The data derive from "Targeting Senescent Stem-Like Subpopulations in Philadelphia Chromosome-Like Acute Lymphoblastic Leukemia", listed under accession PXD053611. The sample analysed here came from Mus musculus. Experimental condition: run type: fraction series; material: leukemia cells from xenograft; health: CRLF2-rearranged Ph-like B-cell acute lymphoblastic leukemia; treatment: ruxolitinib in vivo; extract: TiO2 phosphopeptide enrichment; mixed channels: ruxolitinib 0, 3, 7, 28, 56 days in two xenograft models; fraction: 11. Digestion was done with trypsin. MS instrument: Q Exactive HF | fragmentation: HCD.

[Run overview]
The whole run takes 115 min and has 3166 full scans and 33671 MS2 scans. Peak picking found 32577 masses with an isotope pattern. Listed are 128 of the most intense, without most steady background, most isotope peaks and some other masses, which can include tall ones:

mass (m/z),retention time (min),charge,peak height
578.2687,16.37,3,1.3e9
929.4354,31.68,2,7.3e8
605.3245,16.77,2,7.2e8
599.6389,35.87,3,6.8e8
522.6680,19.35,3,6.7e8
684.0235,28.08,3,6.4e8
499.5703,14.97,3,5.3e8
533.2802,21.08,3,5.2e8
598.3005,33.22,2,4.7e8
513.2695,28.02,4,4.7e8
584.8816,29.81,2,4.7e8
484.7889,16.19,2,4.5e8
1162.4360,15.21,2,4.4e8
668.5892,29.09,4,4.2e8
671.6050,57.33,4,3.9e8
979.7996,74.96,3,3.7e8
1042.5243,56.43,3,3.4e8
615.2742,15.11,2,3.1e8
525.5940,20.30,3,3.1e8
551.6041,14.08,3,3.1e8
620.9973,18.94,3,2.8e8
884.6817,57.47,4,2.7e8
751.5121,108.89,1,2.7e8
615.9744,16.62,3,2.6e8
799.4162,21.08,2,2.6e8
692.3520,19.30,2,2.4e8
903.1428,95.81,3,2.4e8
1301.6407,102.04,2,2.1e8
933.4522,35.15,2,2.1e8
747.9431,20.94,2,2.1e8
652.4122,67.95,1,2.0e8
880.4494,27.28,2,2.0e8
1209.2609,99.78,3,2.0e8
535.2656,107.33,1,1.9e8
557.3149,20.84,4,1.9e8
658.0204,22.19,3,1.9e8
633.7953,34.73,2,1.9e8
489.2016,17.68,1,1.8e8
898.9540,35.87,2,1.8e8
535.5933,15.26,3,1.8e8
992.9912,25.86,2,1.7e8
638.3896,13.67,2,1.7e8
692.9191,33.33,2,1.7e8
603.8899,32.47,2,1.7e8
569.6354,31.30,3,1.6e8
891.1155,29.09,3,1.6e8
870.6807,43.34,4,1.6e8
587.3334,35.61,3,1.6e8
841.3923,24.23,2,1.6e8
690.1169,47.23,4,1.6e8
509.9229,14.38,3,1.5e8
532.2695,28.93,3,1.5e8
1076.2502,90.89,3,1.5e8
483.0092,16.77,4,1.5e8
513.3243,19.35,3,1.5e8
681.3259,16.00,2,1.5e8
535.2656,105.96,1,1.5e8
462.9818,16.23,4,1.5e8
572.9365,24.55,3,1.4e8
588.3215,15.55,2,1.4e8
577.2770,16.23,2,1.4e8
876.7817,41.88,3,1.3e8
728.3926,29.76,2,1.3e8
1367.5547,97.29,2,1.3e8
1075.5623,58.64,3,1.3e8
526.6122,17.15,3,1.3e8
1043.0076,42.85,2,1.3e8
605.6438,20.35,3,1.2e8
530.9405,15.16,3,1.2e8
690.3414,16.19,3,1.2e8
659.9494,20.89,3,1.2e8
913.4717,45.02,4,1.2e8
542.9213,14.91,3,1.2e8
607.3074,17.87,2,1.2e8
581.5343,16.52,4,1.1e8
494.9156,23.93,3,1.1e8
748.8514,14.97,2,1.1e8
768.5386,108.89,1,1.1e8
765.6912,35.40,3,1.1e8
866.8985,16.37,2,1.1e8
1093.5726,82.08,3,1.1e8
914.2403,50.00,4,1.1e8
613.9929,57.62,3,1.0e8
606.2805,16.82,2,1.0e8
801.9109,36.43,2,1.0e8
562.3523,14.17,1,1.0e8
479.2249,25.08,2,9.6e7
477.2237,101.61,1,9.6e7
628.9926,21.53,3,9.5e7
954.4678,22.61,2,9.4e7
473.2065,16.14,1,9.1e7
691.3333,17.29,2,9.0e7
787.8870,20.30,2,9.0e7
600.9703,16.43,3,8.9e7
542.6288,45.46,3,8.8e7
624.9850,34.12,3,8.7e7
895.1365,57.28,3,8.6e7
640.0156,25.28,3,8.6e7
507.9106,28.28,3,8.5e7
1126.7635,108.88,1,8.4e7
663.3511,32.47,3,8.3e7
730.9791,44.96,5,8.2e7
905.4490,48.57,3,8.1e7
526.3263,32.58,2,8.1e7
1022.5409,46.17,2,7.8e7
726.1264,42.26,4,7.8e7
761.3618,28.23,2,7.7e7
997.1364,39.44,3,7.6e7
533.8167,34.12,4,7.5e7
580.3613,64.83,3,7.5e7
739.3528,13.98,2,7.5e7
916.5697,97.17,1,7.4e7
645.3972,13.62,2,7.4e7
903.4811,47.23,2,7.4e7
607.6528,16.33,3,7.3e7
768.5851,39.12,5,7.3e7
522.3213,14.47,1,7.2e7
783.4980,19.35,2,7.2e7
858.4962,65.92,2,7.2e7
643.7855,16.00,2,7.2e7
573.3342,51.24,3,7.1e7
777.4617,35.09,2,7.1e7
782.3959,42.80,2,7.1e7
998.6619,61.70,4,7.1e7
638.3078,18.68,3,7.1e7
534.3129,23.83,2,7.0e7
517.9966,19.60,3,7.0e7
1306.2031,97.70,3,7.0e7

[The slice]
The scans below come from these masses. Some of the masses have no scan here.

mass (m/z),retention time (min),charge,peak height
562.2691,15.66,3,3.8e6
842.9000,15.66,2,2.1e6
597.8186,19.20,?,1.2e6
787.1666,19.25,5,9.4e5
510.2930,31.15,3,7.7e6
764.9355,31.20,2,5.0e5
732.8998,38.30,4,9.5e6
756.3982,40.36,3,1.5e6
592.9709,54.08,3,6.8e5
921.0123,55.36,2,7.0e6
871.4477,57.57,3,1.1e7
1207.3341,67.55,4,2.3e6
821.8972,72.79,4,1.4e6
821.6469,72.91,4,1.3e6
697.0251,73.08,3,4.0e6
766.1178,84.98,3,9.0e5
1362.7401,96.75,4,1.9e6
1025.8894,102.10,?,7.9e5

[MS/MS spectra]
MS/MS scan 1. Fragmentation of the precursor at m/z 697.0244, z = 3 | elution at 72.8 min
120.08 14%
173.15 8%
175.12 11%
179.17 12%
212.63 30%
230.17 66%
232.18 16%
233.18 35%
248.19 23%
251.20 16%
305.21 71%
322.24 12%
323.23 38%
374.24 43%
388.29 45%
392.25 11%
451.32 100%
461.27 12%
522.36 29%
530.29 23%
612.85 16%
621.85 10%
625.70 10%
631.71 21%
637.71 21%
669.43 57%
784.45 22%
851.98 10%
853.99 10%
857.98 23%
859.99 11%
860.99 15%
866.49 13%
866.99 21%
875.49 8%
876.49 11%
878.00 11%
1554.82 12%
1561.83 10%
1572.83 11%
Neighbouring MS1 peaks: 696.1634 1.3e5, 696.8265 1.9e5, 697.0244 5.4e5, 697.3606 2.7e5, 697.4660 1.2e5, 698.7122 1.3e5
Leading candidate: [+304.2071]-SS[+79.9663]S[+79.9663]FK[+304.2071]DFAK[+304.2071]
Conf.: 80%
Lower-ranked matches: [+304.2071]-S[+79.9663]SS[+79.9663]FK[+304.2071]DFAK[+304.2071] (15%)
Assigned peaks, taking the likeliest candidate:
y1 451.32
intact tag 305.21
y3 669.43
y2 522.36
y4 784.45
F immonium 120.08
b2-H3PO4 461.27
b1 392.25

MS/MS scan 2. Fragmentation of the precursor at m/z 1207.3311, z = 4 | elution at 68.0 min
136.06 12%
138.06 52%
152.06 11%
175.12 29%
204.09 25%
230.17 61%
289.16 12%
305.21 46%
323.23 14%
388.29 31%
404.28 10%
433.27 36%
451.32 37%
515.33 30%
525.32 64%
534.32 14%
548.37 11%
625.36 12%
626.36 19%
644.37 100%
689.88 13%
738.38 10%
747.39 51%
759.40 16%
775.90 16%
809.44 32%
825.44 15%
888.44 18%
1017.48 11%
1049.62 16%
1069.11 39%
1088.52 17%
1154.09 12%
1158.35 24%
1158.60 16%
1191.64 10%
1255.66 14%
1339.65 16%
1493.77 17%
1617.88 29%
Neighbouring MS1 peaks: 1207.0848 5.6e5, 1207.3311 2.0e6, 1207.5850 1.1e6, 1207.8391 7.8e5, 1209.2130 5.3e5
Leading candidate: [+304.2071]-QK[+304.2071]S[+79.9663]DAEEDGVTGS[+79.9663]QDEEDSK[+304.2071]PK[+304.2071]AEEDEILNR with an M+1 precursor
Conf.: 65%
Lower-ranked matches: [+304.2071]-QK[+304.2071]S[+79.9663]DAEEDGVT[+79.9663]GSQDEEDSK[+304.2071]PK[+304.2071]AEEDEILNR with an M+1 precursor (30%)
Assigned peaks, taking the likeliest candidate:
y5 644.37
b4-H3PO4 2+ 525.32
b8-H3PO4 2+ 747.39
intact tag 305.21
y13 2+ 1069.11
b1 433.27
y11 2+ 809.44
y4 515.33
y11 1617.88
y1 175.12
y5-H2O 626.36
y7 888.44
y9 1088.52
b8-H3PO4 1493.77
y6 759.40
b9-H3PO4 2+ 775.90
b4-H3PO4 1049.62
b10-H3PO4 2+ 825.44
y16 2+ 1255.66
b7-H3PO4 2+ 689.88
y2 289.16
b6-H3PO4 2+ 625.36
y8 1017.48

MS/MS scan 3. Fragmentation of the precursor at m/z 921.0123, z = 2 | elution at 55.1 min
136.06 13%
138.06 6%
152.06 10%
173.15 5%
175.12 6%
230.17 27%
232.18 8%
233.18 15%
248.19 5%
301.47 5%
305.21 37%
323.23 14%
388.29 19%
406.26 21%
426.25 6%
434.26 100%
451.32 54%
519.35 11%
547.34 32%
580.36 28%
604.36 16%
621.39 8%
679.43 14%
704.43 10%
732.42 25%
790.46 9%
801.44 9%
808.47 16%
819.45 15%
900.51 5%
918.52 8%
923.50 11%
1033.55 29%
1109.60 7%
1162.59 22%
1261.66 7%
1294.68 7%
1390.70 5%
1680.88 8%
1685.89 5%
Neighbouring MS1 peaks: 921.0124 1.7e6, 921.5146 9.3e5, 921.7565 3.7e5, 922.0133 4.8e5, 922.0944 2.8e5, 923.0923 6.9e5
Leading candidate: [+304.2071]-EIGQSVDEVEK[+304.2071]
Conf.: 99%
Lower-ranked matches: none
Assigned peaks:
b1 434.26
y1 451.32
intact tag 305.21
b2 547.34
b7 1033.55
y2 580.36
b4 732.42
b8 1162.59
a1 406.26
y4 808.47
b3 604.36
b5 819.45
y3 679.43
y5 923.50
a2 519.35
a4 704.43
b5-H2O 801.44
y4-H2O 790.46
b6 918.52
y9 1294.68
b9 1261.66
y7 1109.60
b6-H2O 900.51
b10 1390.70

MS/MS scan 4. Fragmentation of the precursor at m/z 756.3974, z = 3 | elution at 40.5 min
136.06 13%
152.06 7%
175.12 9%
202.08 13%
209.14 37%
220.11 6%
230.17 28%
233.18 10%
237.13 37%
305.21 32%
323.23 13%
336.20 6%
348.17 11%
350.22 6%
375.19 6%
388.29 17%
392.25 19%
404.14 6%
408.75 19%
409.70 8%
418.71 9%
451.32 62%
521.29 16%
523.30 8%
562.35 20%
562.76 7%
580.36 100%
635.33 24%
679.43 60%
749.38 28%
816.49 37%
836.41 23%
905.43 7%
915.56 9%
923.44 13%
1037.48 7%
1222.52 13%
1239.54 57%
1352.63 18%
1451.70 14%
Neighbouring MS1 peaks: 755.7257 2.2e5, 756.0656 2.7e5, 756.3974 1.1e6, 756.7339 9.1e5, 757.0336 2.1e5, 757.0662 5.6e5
Leading candidate: [+304.2071]-SENNSSNSDIVHVEK[+304.2071]
Conf.: 99%
Lower-ranked matches: none
Assigned peaks:
y2 580.36
y1 451.32
y3 679.43
b9 1239.54
VH-CO internal 209.14
VH internal 237.13
y4 816.49
intact tag 305.21
b4 749.38
b3 635.33
b5 836.41
y2-H2O 562.35
y4 2+ 408.75
b1 392.25
b10 1352.63
b2 521.29
b11 1451.70
b6 923.44
NS internal 202.08
b9-NH3 1222.52
y5 915.56
b6-H2O 905.43
b7 1037.48
SNSD internal 404.14
IVH internal 350.22
VHV internal 336.20

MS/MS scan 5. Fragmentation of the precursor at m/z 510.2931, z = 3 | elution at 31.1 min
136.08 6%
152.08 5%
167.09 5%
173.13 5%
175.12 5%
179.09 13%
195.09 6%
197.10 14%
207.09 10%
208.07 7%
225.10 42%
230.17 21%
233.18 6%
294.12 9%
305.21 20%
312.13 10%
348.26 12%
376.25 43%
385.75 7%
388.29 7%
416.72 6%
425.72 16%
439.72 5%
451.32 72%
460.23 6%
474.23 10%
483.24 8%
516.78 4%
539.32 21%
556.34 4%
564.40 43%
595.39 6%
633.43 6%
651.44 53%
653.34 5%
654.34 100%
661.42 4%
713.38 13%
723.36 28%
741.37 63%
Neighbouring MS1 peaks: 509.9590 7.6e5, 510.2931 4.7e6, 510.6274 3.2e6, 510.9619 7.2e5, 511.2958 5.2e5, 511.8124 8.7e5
Leading candidate: [+304.2071]-AYDSHSLK[+304.2071]
Conf.: 99%
Lower-ranked matches: none
Assigned peaks:
b3 654.34
y1 451.32
b4 741.37
y3 651.44
b1 376.25
y2 564.40
SH internal 225.10
b4-H2O 723.36
b2 539.32
intact tag 305.21
SH-CO internal 197.10
a4 713.38
a1 348.26
b6-H2O 2+ 474.23
SHS internal 312.13
SH-H2O internal 207.09
SHS-H2O internal 294.12
b6 2+ 483.24
y4-H2O 2+ 385.75
y3-H2O 633.43
Y immonium 136.08
b5 2+ 439.72

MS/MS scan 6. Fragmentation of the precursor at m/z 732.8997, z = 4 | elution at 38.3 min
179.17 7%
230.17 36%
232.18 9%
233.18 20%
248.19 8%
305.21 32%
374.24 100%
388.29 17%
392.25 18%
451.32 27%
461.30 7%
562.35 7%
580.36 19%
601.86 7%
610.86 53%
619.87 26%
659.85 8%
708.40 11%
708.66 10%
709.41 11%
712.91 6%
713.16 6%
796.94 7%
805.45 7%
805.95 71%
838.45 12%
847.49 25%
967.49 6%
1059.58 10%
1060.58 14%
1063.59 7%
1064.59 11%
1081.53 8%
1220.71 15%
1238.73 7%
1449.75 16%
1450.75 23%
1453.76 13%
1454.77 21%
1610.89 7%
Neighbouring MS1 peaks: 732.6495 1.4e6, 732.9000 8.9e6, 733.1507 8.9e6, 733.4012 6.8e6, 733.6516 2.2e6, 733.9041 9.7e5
Leading candidate: [+304.2071]-S[+79.9663]PTK[+304.2071]TDPK[+304.2071]NEEEEK[+304.2071]
Conf.: 55%
Lower-ranked matches: [+304.2071]-SPT[+79.9663]K[+304.2071]TDPK[+304.2071]NEEEEK[+304.2071] (30%); [+304.2071]-SPTK[+304.2071]T[+79.9663]DPK[+304.2071]NEEEEK[+304.2071] (15%)
Assigned peaks, taking the likeliest candidate:
y8 2+ 805.95
b6-H3PO4 2+ 610.86
intact tag 305.21
y1 451.32
PTK[+304.2071]TD internal 847.49
y2 580.36
b6-H3PO4 1220.71
y4 838.45
y3 709.41
parent-H3PO4 4+ 708.40
parent-H3PO4 4+ iso1 708.66
y6 1081.53
b6 2+ 659.85
y8-H2O 2+ 796.94
y8 1610.89
y2-H2O 562.35
y5 967.49

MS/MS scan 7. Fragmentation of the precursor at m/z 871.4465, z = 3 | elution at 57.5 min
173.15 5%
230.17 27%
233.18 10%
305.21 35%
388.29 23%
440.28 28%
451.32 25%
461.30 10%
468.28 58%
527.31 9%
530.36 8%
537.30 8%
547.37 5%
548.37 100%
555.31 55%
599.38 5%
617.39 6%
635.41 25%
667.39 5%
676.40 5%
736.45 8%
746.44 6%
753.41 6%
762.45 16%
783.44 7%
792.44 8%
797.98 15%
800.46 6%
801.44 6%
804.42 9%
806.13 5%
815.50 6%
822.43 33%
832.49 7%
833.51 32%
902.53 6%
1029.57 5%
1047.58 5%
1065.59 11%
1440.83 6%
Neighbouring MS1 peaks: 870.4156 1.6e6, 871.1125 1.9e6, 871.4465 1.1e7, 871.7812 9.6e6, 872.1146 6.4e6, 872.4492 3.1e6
Leading candidate: [+304.2071]-YSPTS[+79.9663]PK[+304.2071]YS[+79.9663]PTSPK[+304.2071]
Conf.: 98%
Lower-ranked matches: none
Assigned peaks:
y2 548.37
b1 468.28
b2 555.31
intact tag 305.21
b5-H3PO4 822.43
y5 833.51
a1 440.28
y1 451.32
y3 635.41
y9-H3PO4 2+ 797.98
y7-H3PO4 1065.59
a2 527.31
y4 736.45
b2-H2O 537.30
y2-H2O 530.36
b4 753.41
y3-H2O 617.39
y5-H2O 815.50
y6-H3PO4 902.53
b7-H3PO4 2+ 676.40

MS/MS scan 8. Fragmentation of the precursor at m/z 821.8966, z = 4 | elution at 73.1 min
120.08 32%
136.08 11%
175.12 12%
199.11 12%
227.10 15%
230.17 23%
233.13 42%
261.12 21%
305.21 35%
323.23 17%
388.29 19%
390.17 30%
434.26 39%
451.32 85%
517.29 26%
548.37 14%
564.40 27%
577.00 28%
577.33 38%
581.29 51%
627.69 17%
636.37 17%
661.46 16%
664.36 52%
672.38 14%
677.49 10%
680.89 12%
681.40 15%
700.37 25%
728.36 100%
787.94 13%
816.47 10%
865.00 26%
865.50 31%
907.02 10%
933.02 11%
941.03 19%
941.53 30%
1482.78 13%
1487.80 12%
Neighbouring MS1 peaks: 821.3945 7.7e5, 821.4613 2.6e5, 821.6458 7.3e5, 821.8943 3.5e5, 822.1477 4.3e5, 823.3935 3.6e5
Leading candidate: [+304.2071]-EM[+15.9949]FPYEAST[+79.9663]PTGIS[+79.9663]ASC[+57.0215]RRPIK[+304.2071] with an M+2 precursor
Conf.: 30%
Lower-ranked matches: [+304.2071]-EM[+15.9949]FPYEAST[+79.9663]PTGISAS[+79.9663]C[+57.0215]RRPIK[+304.2071] with an M+2 precursor (20%); [+304.2071]-EM[+15.9949]FPYEAS[+79.9663]TPTGIS[+79.9663]ASC[+57.0215]RRPIK[+304.2071] with an M+2 precursor (10%); [+304.2071]-EM[+15.9949]FPY[+79.9663]EASTPTGIS[+79.9663]ASC[+57.0215]RRPIK[+304.2071] with an M+2 precursor (10%)
Assigned peaks, taking the likeliest candidate:
b3 728.36
y1 451.32
b3-CH4SO 664.36
b2 581.29
PY-CO internal 233.13
b1 434.26
intact tag 305.21
F immonium 120.08
y13-H3PO4 2+ iso1 865.50
PYE internal 390.17
y2 564.40
b2-CH4SO 517.29
y13-H3PO4 2+ 865.00
a3 700.37
PY internal 261.12
y3 661.46
y9-H3PO4 2+ iso1 681.40
PT internal 199.11
y9-H3PO4 2+ 680.89
Y immonium 136.08
y12-H3PO4 2+ 816.47

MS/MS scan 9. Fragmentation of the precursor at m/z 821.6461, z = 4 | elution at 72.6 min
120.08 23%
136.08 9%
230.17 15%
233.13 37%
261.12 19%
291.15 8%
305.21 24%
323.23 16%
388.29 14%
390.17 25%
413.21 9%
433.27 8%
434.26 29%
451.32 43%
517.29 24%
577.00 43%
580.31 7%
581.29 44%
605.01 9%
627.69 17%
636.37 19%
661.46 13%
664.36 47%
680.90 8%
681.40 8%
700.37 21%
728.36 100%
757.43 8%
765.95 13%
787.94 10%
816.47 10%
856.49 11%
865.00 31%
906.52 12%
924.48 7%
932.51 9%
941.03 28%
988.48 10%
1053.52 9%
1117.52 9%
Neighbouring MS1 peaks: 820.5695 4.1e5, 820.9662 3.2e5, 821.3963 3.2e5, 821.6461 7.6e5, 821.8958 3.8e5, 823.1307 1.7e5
Leading candidate: [+304.2071]-EM[+15.9949]FPYEAST[+79.9663]PTGIS[+79.9663]ASC[+57.0215]RRPIK[+304.2071] with an M+1 precursor
Conf.: 40%
Lower-ranked matches: [+304.2071]-EM[+15.9949]FPYEAST[+79.9663]PTGISAS[+79.9663]C[+57.0215]RRPIK[+304.2071] with an M+1 precursor (30%); [+304.2071]-EM[+15.9949]FPYEAS[+79.9663]TPTGIS[+79.9663]ASC[+57.0215]RRPIK[+304.2071] with an M+1 precursor (15%); [+304.2071]-EM[+15.9949]FPYEAS[+79.9663]TPTGISAS[+79.9663]C[+57.0215]RRPIK[+304.2071] with an M+1 precursor (10%)
Assigned peaks, taking the likeliest candidate:
b3 728.36
b3-CH4SO 664.36
b2 581.29
y1 451.32
PY-CO internal 233.13
y13-H3PO4 2+ 865.00
b1 434.26
PYE internal 390.17
intact tag 305.21
b2-CH4SO 517.29
F immonium 120.08
a3 700.37
PY internal 261.12
y3 661.46
y11-H3PO4 2+ 765.95
y12-H3PO4 2+ 816.47
b5 988.48
Y immonium 136.08
b6 1117.52
b6-CH4SO 1053.52
y9-H3PO4 2+ iso1 681.40
y9-H3PO4 2+ 680.90
b5-CH4SO 924.48

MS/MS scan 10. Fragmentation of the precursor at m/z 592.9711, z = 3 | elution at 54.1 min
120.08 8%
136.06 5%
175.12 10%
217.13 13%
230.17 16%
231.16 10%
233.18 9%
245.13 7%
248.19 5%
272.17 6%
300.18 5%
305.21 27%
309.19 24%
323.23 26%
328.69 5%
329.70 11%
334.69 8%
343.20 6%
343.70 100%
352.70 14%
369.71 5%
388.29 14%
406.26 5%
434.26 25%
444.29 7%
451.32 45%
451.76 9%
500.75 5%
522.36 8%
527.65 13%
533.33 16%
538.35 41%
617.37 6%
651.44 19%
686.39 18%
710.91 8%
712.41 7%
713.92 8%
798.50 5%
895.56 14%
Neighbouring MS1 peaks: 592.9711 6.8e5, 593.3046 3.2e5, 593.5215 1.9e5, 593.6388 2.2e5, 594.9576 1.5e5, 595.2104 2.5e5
Leading candidate: [+304.2071]-RSS[+79.9663]S[+79.9663]PFLSK[+304.2071]
Conf.: 75%
Lower-ranked matches: [+304.2071]-RS[+79.9663]SS[+79.9663]PFLSK[+304.2071] (25%)
Assigned peaks, taking the likeliest candidate:
y1 451.32
y2 538.35
intact tag 305.21
b3-H3PO4 2+ 309.19
y3 651.44
y5 895.56
b1 2+ 231.16
F immonium 120.08
b3-H3PO4 617.37
y4 798.50

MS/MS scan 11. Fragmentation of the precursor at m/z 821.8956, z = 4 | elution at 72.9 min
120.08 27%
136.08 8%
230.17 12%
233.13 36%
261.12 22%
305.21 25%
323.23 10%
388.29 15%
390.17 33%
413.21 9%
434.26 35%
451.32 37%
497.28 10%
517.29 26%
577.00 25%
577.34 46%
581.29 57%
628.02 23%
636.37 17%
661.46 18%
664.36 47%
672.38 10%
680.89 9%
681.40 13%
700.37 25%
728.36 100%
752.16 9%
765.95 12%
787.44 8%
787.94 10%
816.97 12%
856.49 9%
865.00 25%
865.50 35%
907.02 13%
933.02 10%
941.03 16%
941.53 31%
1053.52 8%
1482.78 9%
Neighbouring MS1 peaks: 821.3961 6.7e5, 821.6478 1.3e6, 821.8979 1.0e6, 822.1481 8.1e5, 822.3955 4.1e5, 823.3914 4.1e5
Leading candidate: [+304.2071]-EM[+15.9949]FPYEAST[+79.9663]PTGIS[+79.9663]ASC[+57.0215]RRPIK[+304.2071] with an M+2 precursor
Conf.: 25%
Lower-ranked matches: [+304.2071]-EM[+15.9949]FPYEAST[+79.9663]PTGISAS[+79.9663]C[+57.0215]RRPIK[+304.2071] with an M+2 precursor (20%); [+304.2071]-EM[+15.9949]FPYEAS[+79.9663]TPTGIS[+79.9663]ASC[+57.0215]RRPIK[+304.2071] with an M+2 precursor (10%); [+304.2071]-EM[+15.9949]FPYEAS[+79.9663]TPTGISAS[+79.9663]C[+57.0215]RRPIK[+304.2071] with an M+2 precursor (5%)
Assigned peaks, taking the likeliest candidate:
b3 728.36
b2 581.29
b3-CH4SO 664.36
y1 451.32
y13-H3PO4 2+ iso1 865.50
b1 434.26
PYE internal 390.17
F immonium 120.08
b2-CH4SO 517.29
y13-H3PO4 2+ 865.00
a3 700.37
intact tag 305.21
y3 661.46
y9-H3PO4 2+ iso1 681.40
y11-H3PO4 2+ 765.95
y9-H3PO4 2+ 680.89
b6-CH4SO 1053.52
Y immonium 136.08

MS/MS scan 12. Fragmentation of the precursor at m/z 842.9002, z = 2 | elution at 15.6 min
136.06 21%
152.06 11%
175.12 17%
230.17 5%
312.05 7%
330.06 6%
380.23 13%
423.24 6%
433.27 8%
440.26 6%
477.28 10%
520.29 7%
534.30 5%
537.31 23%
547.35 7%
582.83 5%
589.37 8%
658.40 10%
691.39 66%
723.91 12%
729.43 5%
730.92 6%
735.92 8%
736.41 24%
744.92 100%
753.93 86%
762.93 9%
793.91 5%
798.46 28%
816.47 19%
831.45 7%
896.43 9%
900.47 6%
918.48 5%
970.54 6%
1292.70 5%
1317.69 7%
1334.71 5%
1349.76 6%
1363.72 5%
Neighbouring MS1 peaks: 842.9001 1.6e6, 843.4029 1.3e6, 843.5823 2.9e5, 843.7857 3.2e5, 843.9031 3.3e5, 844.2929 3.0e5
Leading candidate: [+304.2071]-QRS[+79.9663]AS[+79.9663]PGPPPAR
Conf.: 99%
Lower-ranked matches: none
Assigned peaks:
y7 691.39
y5 537.31
y1 175.12
b3-H3PO4 658.40
b5-H3PO4 896.43
b1 433.27
b2 589.37
y9-H3PO4 831.45
y5-NH3 520.29
y4 440.26
y4-NH3 423.24
parent-H3PO4 2+ 793.91
b4-H3PO4 729.43

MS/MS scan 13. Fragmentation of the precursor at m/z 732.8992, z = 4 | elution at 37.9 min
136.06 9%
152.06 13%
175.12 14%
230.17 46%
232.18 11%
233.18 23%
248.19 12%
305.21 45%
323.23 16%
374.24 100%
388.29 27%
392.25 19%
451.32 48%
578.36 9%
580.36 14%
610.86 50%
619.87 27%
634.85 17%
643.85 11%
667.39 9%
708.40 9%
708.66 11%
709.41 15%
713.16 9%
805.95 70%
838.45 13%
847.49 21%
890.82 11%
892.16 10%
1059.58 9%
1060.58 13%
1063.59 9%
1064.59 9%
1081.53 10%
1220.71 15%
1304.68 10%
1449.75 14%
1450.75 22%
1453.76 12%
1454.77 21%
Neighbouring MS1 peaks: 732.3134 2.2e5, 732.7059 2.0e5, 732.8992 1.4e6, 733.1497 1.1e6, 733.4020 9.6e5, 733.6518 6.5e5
Leading candidate: [+304.2071]-S[+79.9663]PTK[+304.2071]TDPK[+304.2071]NEEEEK[+304.2071]
Conf.: 45%
Lower-ranked matches: [+304.2071]-SPT[+79.9663]K[+304.2071]TDPK[+304.2071]NEEEEK[+304.2071] (25%); [+304.2071]-SPTK[+304.2071]T[+79.9663]DPK[+304.2071]NEEEEK[+304.2071] (20%)
Assigned peaks, taking the likeliest candidate:
y8 2+ 805.95
b6-H3PO4 2+ 610.86
y1 451.32
intact tag 305.21
PTK[+304.2071]TD internal 847.49
b6-H3PO4 1220.71
y3 709.41
y2 580.36
y4 838.45
parent-H3PO4 4+ iso1 708.66
y6 1081.53
parent-H3PO4 4+ 708.40

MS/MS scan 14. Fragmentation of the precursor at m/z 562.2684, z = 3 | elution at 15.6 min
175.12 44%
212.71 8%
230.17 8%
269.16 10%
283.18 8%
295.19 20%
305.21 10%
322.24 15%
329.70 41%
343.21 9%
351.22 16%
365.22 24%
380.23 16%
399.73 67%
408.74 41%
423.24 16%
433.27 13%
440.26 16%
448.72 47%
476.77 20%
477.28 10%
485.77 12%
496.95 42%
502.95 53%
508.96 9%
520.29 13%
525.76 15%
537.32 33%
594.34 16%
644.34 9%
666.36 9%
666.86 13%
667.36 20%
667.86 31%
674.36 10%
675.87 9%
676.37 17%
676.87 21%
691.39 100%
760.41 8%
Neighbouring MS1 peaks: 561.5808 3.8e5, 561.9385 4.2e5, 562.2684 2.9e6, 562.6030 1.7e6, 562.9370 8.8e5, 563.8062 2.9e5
The same neutral mass as scan 12, in a different charge state and at about the same time. Shared peaks include that scan's b1, y1, y4, y5 and y7.
Leading candidate: [+304.2071]-QRS[+79.9663]AS[+79.9663]PGPPPAR
Conf.: 99%
Lower-ranked matches: none
Assigned peaks:
y7 691.39
b5-H3PO4 2+ 448.72
y1 175.12
b3-H3PO4 2+ 329.70
y5 537.32
b4-H3PO4 2+ 365.22
b2 2+ 295.19
y6 594.34
y4 440.26
y4-NH3 423.24
b7-H3PO4 2+ 525.76
y5-NH3 520.29
b1 433.27
y7-NH3 674.36
intact tag 305.21
y5 2+ 269.16
y3 343.21
y8-H3PO4 760.41

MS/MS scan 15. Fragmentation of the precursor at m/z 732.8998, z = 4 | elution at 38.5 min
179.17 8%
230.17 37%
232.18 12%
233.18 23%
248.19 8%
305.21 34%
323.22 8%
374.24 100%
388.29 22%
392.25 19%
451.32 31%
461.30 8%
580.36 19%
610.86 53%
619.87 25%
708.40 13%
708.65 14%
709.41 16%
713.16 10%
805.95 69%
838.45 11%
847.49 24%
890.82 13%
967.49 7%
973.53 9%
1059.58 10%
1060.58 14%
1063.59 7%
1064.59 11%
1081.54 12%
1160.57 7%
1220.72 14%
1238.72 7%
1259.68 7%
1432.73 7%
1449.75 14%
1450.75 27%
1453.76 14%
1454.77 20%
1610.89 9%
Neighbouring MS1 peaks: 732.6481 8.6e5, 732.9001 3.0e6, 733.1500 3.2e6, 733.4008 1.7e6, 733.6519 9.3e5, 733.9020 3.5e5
Leading candidate: [+304.2071]-S[+79.9663]PTK[+304.2071]TDPK[+304.2071]NEEEEK[+304.2071]
Conf.: 55%
Lower-ranked matches: [+304.2071]-SPT[+79.9663]K[+304.2071]TDPK[+304.2071]NEEEEK[+304.2071] (25%); [+304.2071]-SPTK[+304.2071]T[+79.9663]DPK[+304.2071]NEEEEK[+304.2071] (15%)
Assigned peaks, taking the likeliest candidate:
y8 2+ 805.95
b6-H3PO4 2+ 610.86
intact tag 305.21
y1 451.32
PTK[+304.2071]TD internal 847.49
y2 580.36
y3 709.41
b6-H3PO4 1220.72
parent-H3PO4 4+ iso1 708.65
parent-H3PO4 4+ 708.40
y6 1081.54
y4 838.45
y8 1610.89
y5 967.49

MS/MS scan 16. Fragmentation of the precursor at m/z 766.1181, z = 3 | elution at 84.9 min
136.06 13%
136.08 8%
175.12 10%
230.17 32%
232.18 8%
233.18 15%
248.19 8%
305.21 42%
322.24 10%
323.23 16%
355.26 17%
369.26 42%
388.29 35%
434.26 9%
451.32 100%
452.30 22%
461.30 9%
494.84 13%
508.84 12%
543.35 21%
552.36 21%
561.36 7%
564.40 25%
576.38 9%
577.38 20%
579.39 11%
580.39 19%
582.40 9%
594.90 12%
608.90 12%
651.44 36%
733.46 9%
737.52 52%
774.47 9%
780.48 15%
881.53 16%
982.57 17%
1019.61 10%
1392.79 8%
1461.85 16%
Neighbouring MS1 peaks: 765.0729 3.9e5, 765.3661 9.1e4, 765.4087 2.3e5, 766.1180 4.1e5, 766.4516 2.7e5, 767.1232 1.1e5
Leading candidate: [+304.2071]-K[+304.2071]PS[+79.9663]ISITTESLK[+304.2071]
Conf.: 90%
Lower-ranked matches: [+304.2071]-K[+304.2071]PSIS[+79.9663]ITTESLK[+304.2071] (10%)
Assigned peaks, taking the likeliest candidate:
y1 451.32
b1 737.52
intact tag 305.21
b1 2+ 369.26
y3 651.44
y2 564.40
b3-H3PO4 2+ 452.30
b5-H3PO4 2+ 552.36
y6 982.57
y11-H3PO4 1461.85
y5 881.53
y4 780.48
b4-H3PO4 2+ 508.84
b6-H3PO4 2+ 608.90
parent-H3PO4 3+ 733.46
b9-H3PO4 2+ 774.47

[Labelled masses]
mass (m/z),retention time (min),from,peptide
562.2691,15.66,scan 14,[+304.2071]-QRS[+79.9663]AS[+79.9663]PGPPPAR
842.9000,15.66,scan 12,[+304.2071]-QRS[+79.9663]AS[+79.9663]PGPPPAR
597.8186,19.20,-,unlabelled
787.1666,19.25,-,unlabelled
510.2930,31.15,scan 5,[+304.2071]-AYDSHSLK[+304.2071]
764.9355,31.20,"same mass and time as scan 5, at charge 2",[+304.2071]-AYDSHSLK[+304.2071]
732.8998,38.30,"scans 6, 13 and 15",[+304.2071]-S[+79.9663]PTK[+304.2071]TDPK[+304.2071]NEEEEK[+304.2071] (site uncertain)
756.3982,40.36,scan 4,[+304.2071]-SENNSSNSDIVHVEK[+304.2071]
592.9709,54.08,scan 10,[+304.2071]-RSS[+79.9663]S[+79.9663]PFLSK[+304.2071] (site uncertain)
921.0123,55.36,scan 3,[+304.2071]-EIGQSVDEVEK[+304.2071]
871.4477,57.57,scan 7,[+304.2071]-YSPTS[+79.9663]PK[+304.2071]YS[+79.9663]PTSPK[+304.2071]
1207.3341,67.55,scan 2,[+304.2071]-QK[+304.2071]S[+79.9663]DAEEDGVTGS[+79.9663]QDEEDSK[+304.2071]PK[+304.2071]AEEDEILNR with an M+1 precursor (site uncertain)
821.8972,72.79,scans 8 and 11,[+304.2071]-EM[+15.9949]FPYEAST[+79.9663]PTGIS[+79.9663]ASC[+57.0215]RRPIK[+304.2071] with an M+2 precursor (only a guess)
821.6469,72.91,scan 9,[+304.2071]-EM[+15.9949]FPYEAST[+79.9663]PTGIS[+79.9663]ASC[+57.0215]RRPIK[+304.2071] with an M+1 precursor (site uncertain)
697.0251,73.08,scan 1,[+304.2071]-SS[+79.9663]S[+79.9663]FK[+304.2071]DFAK[+304.2071] (site uncertain)
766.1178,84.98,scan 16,[+304.2071]-K[+304.2071]PS[+79.9663]ISITTESLK[+304.2071] (site uncertain)
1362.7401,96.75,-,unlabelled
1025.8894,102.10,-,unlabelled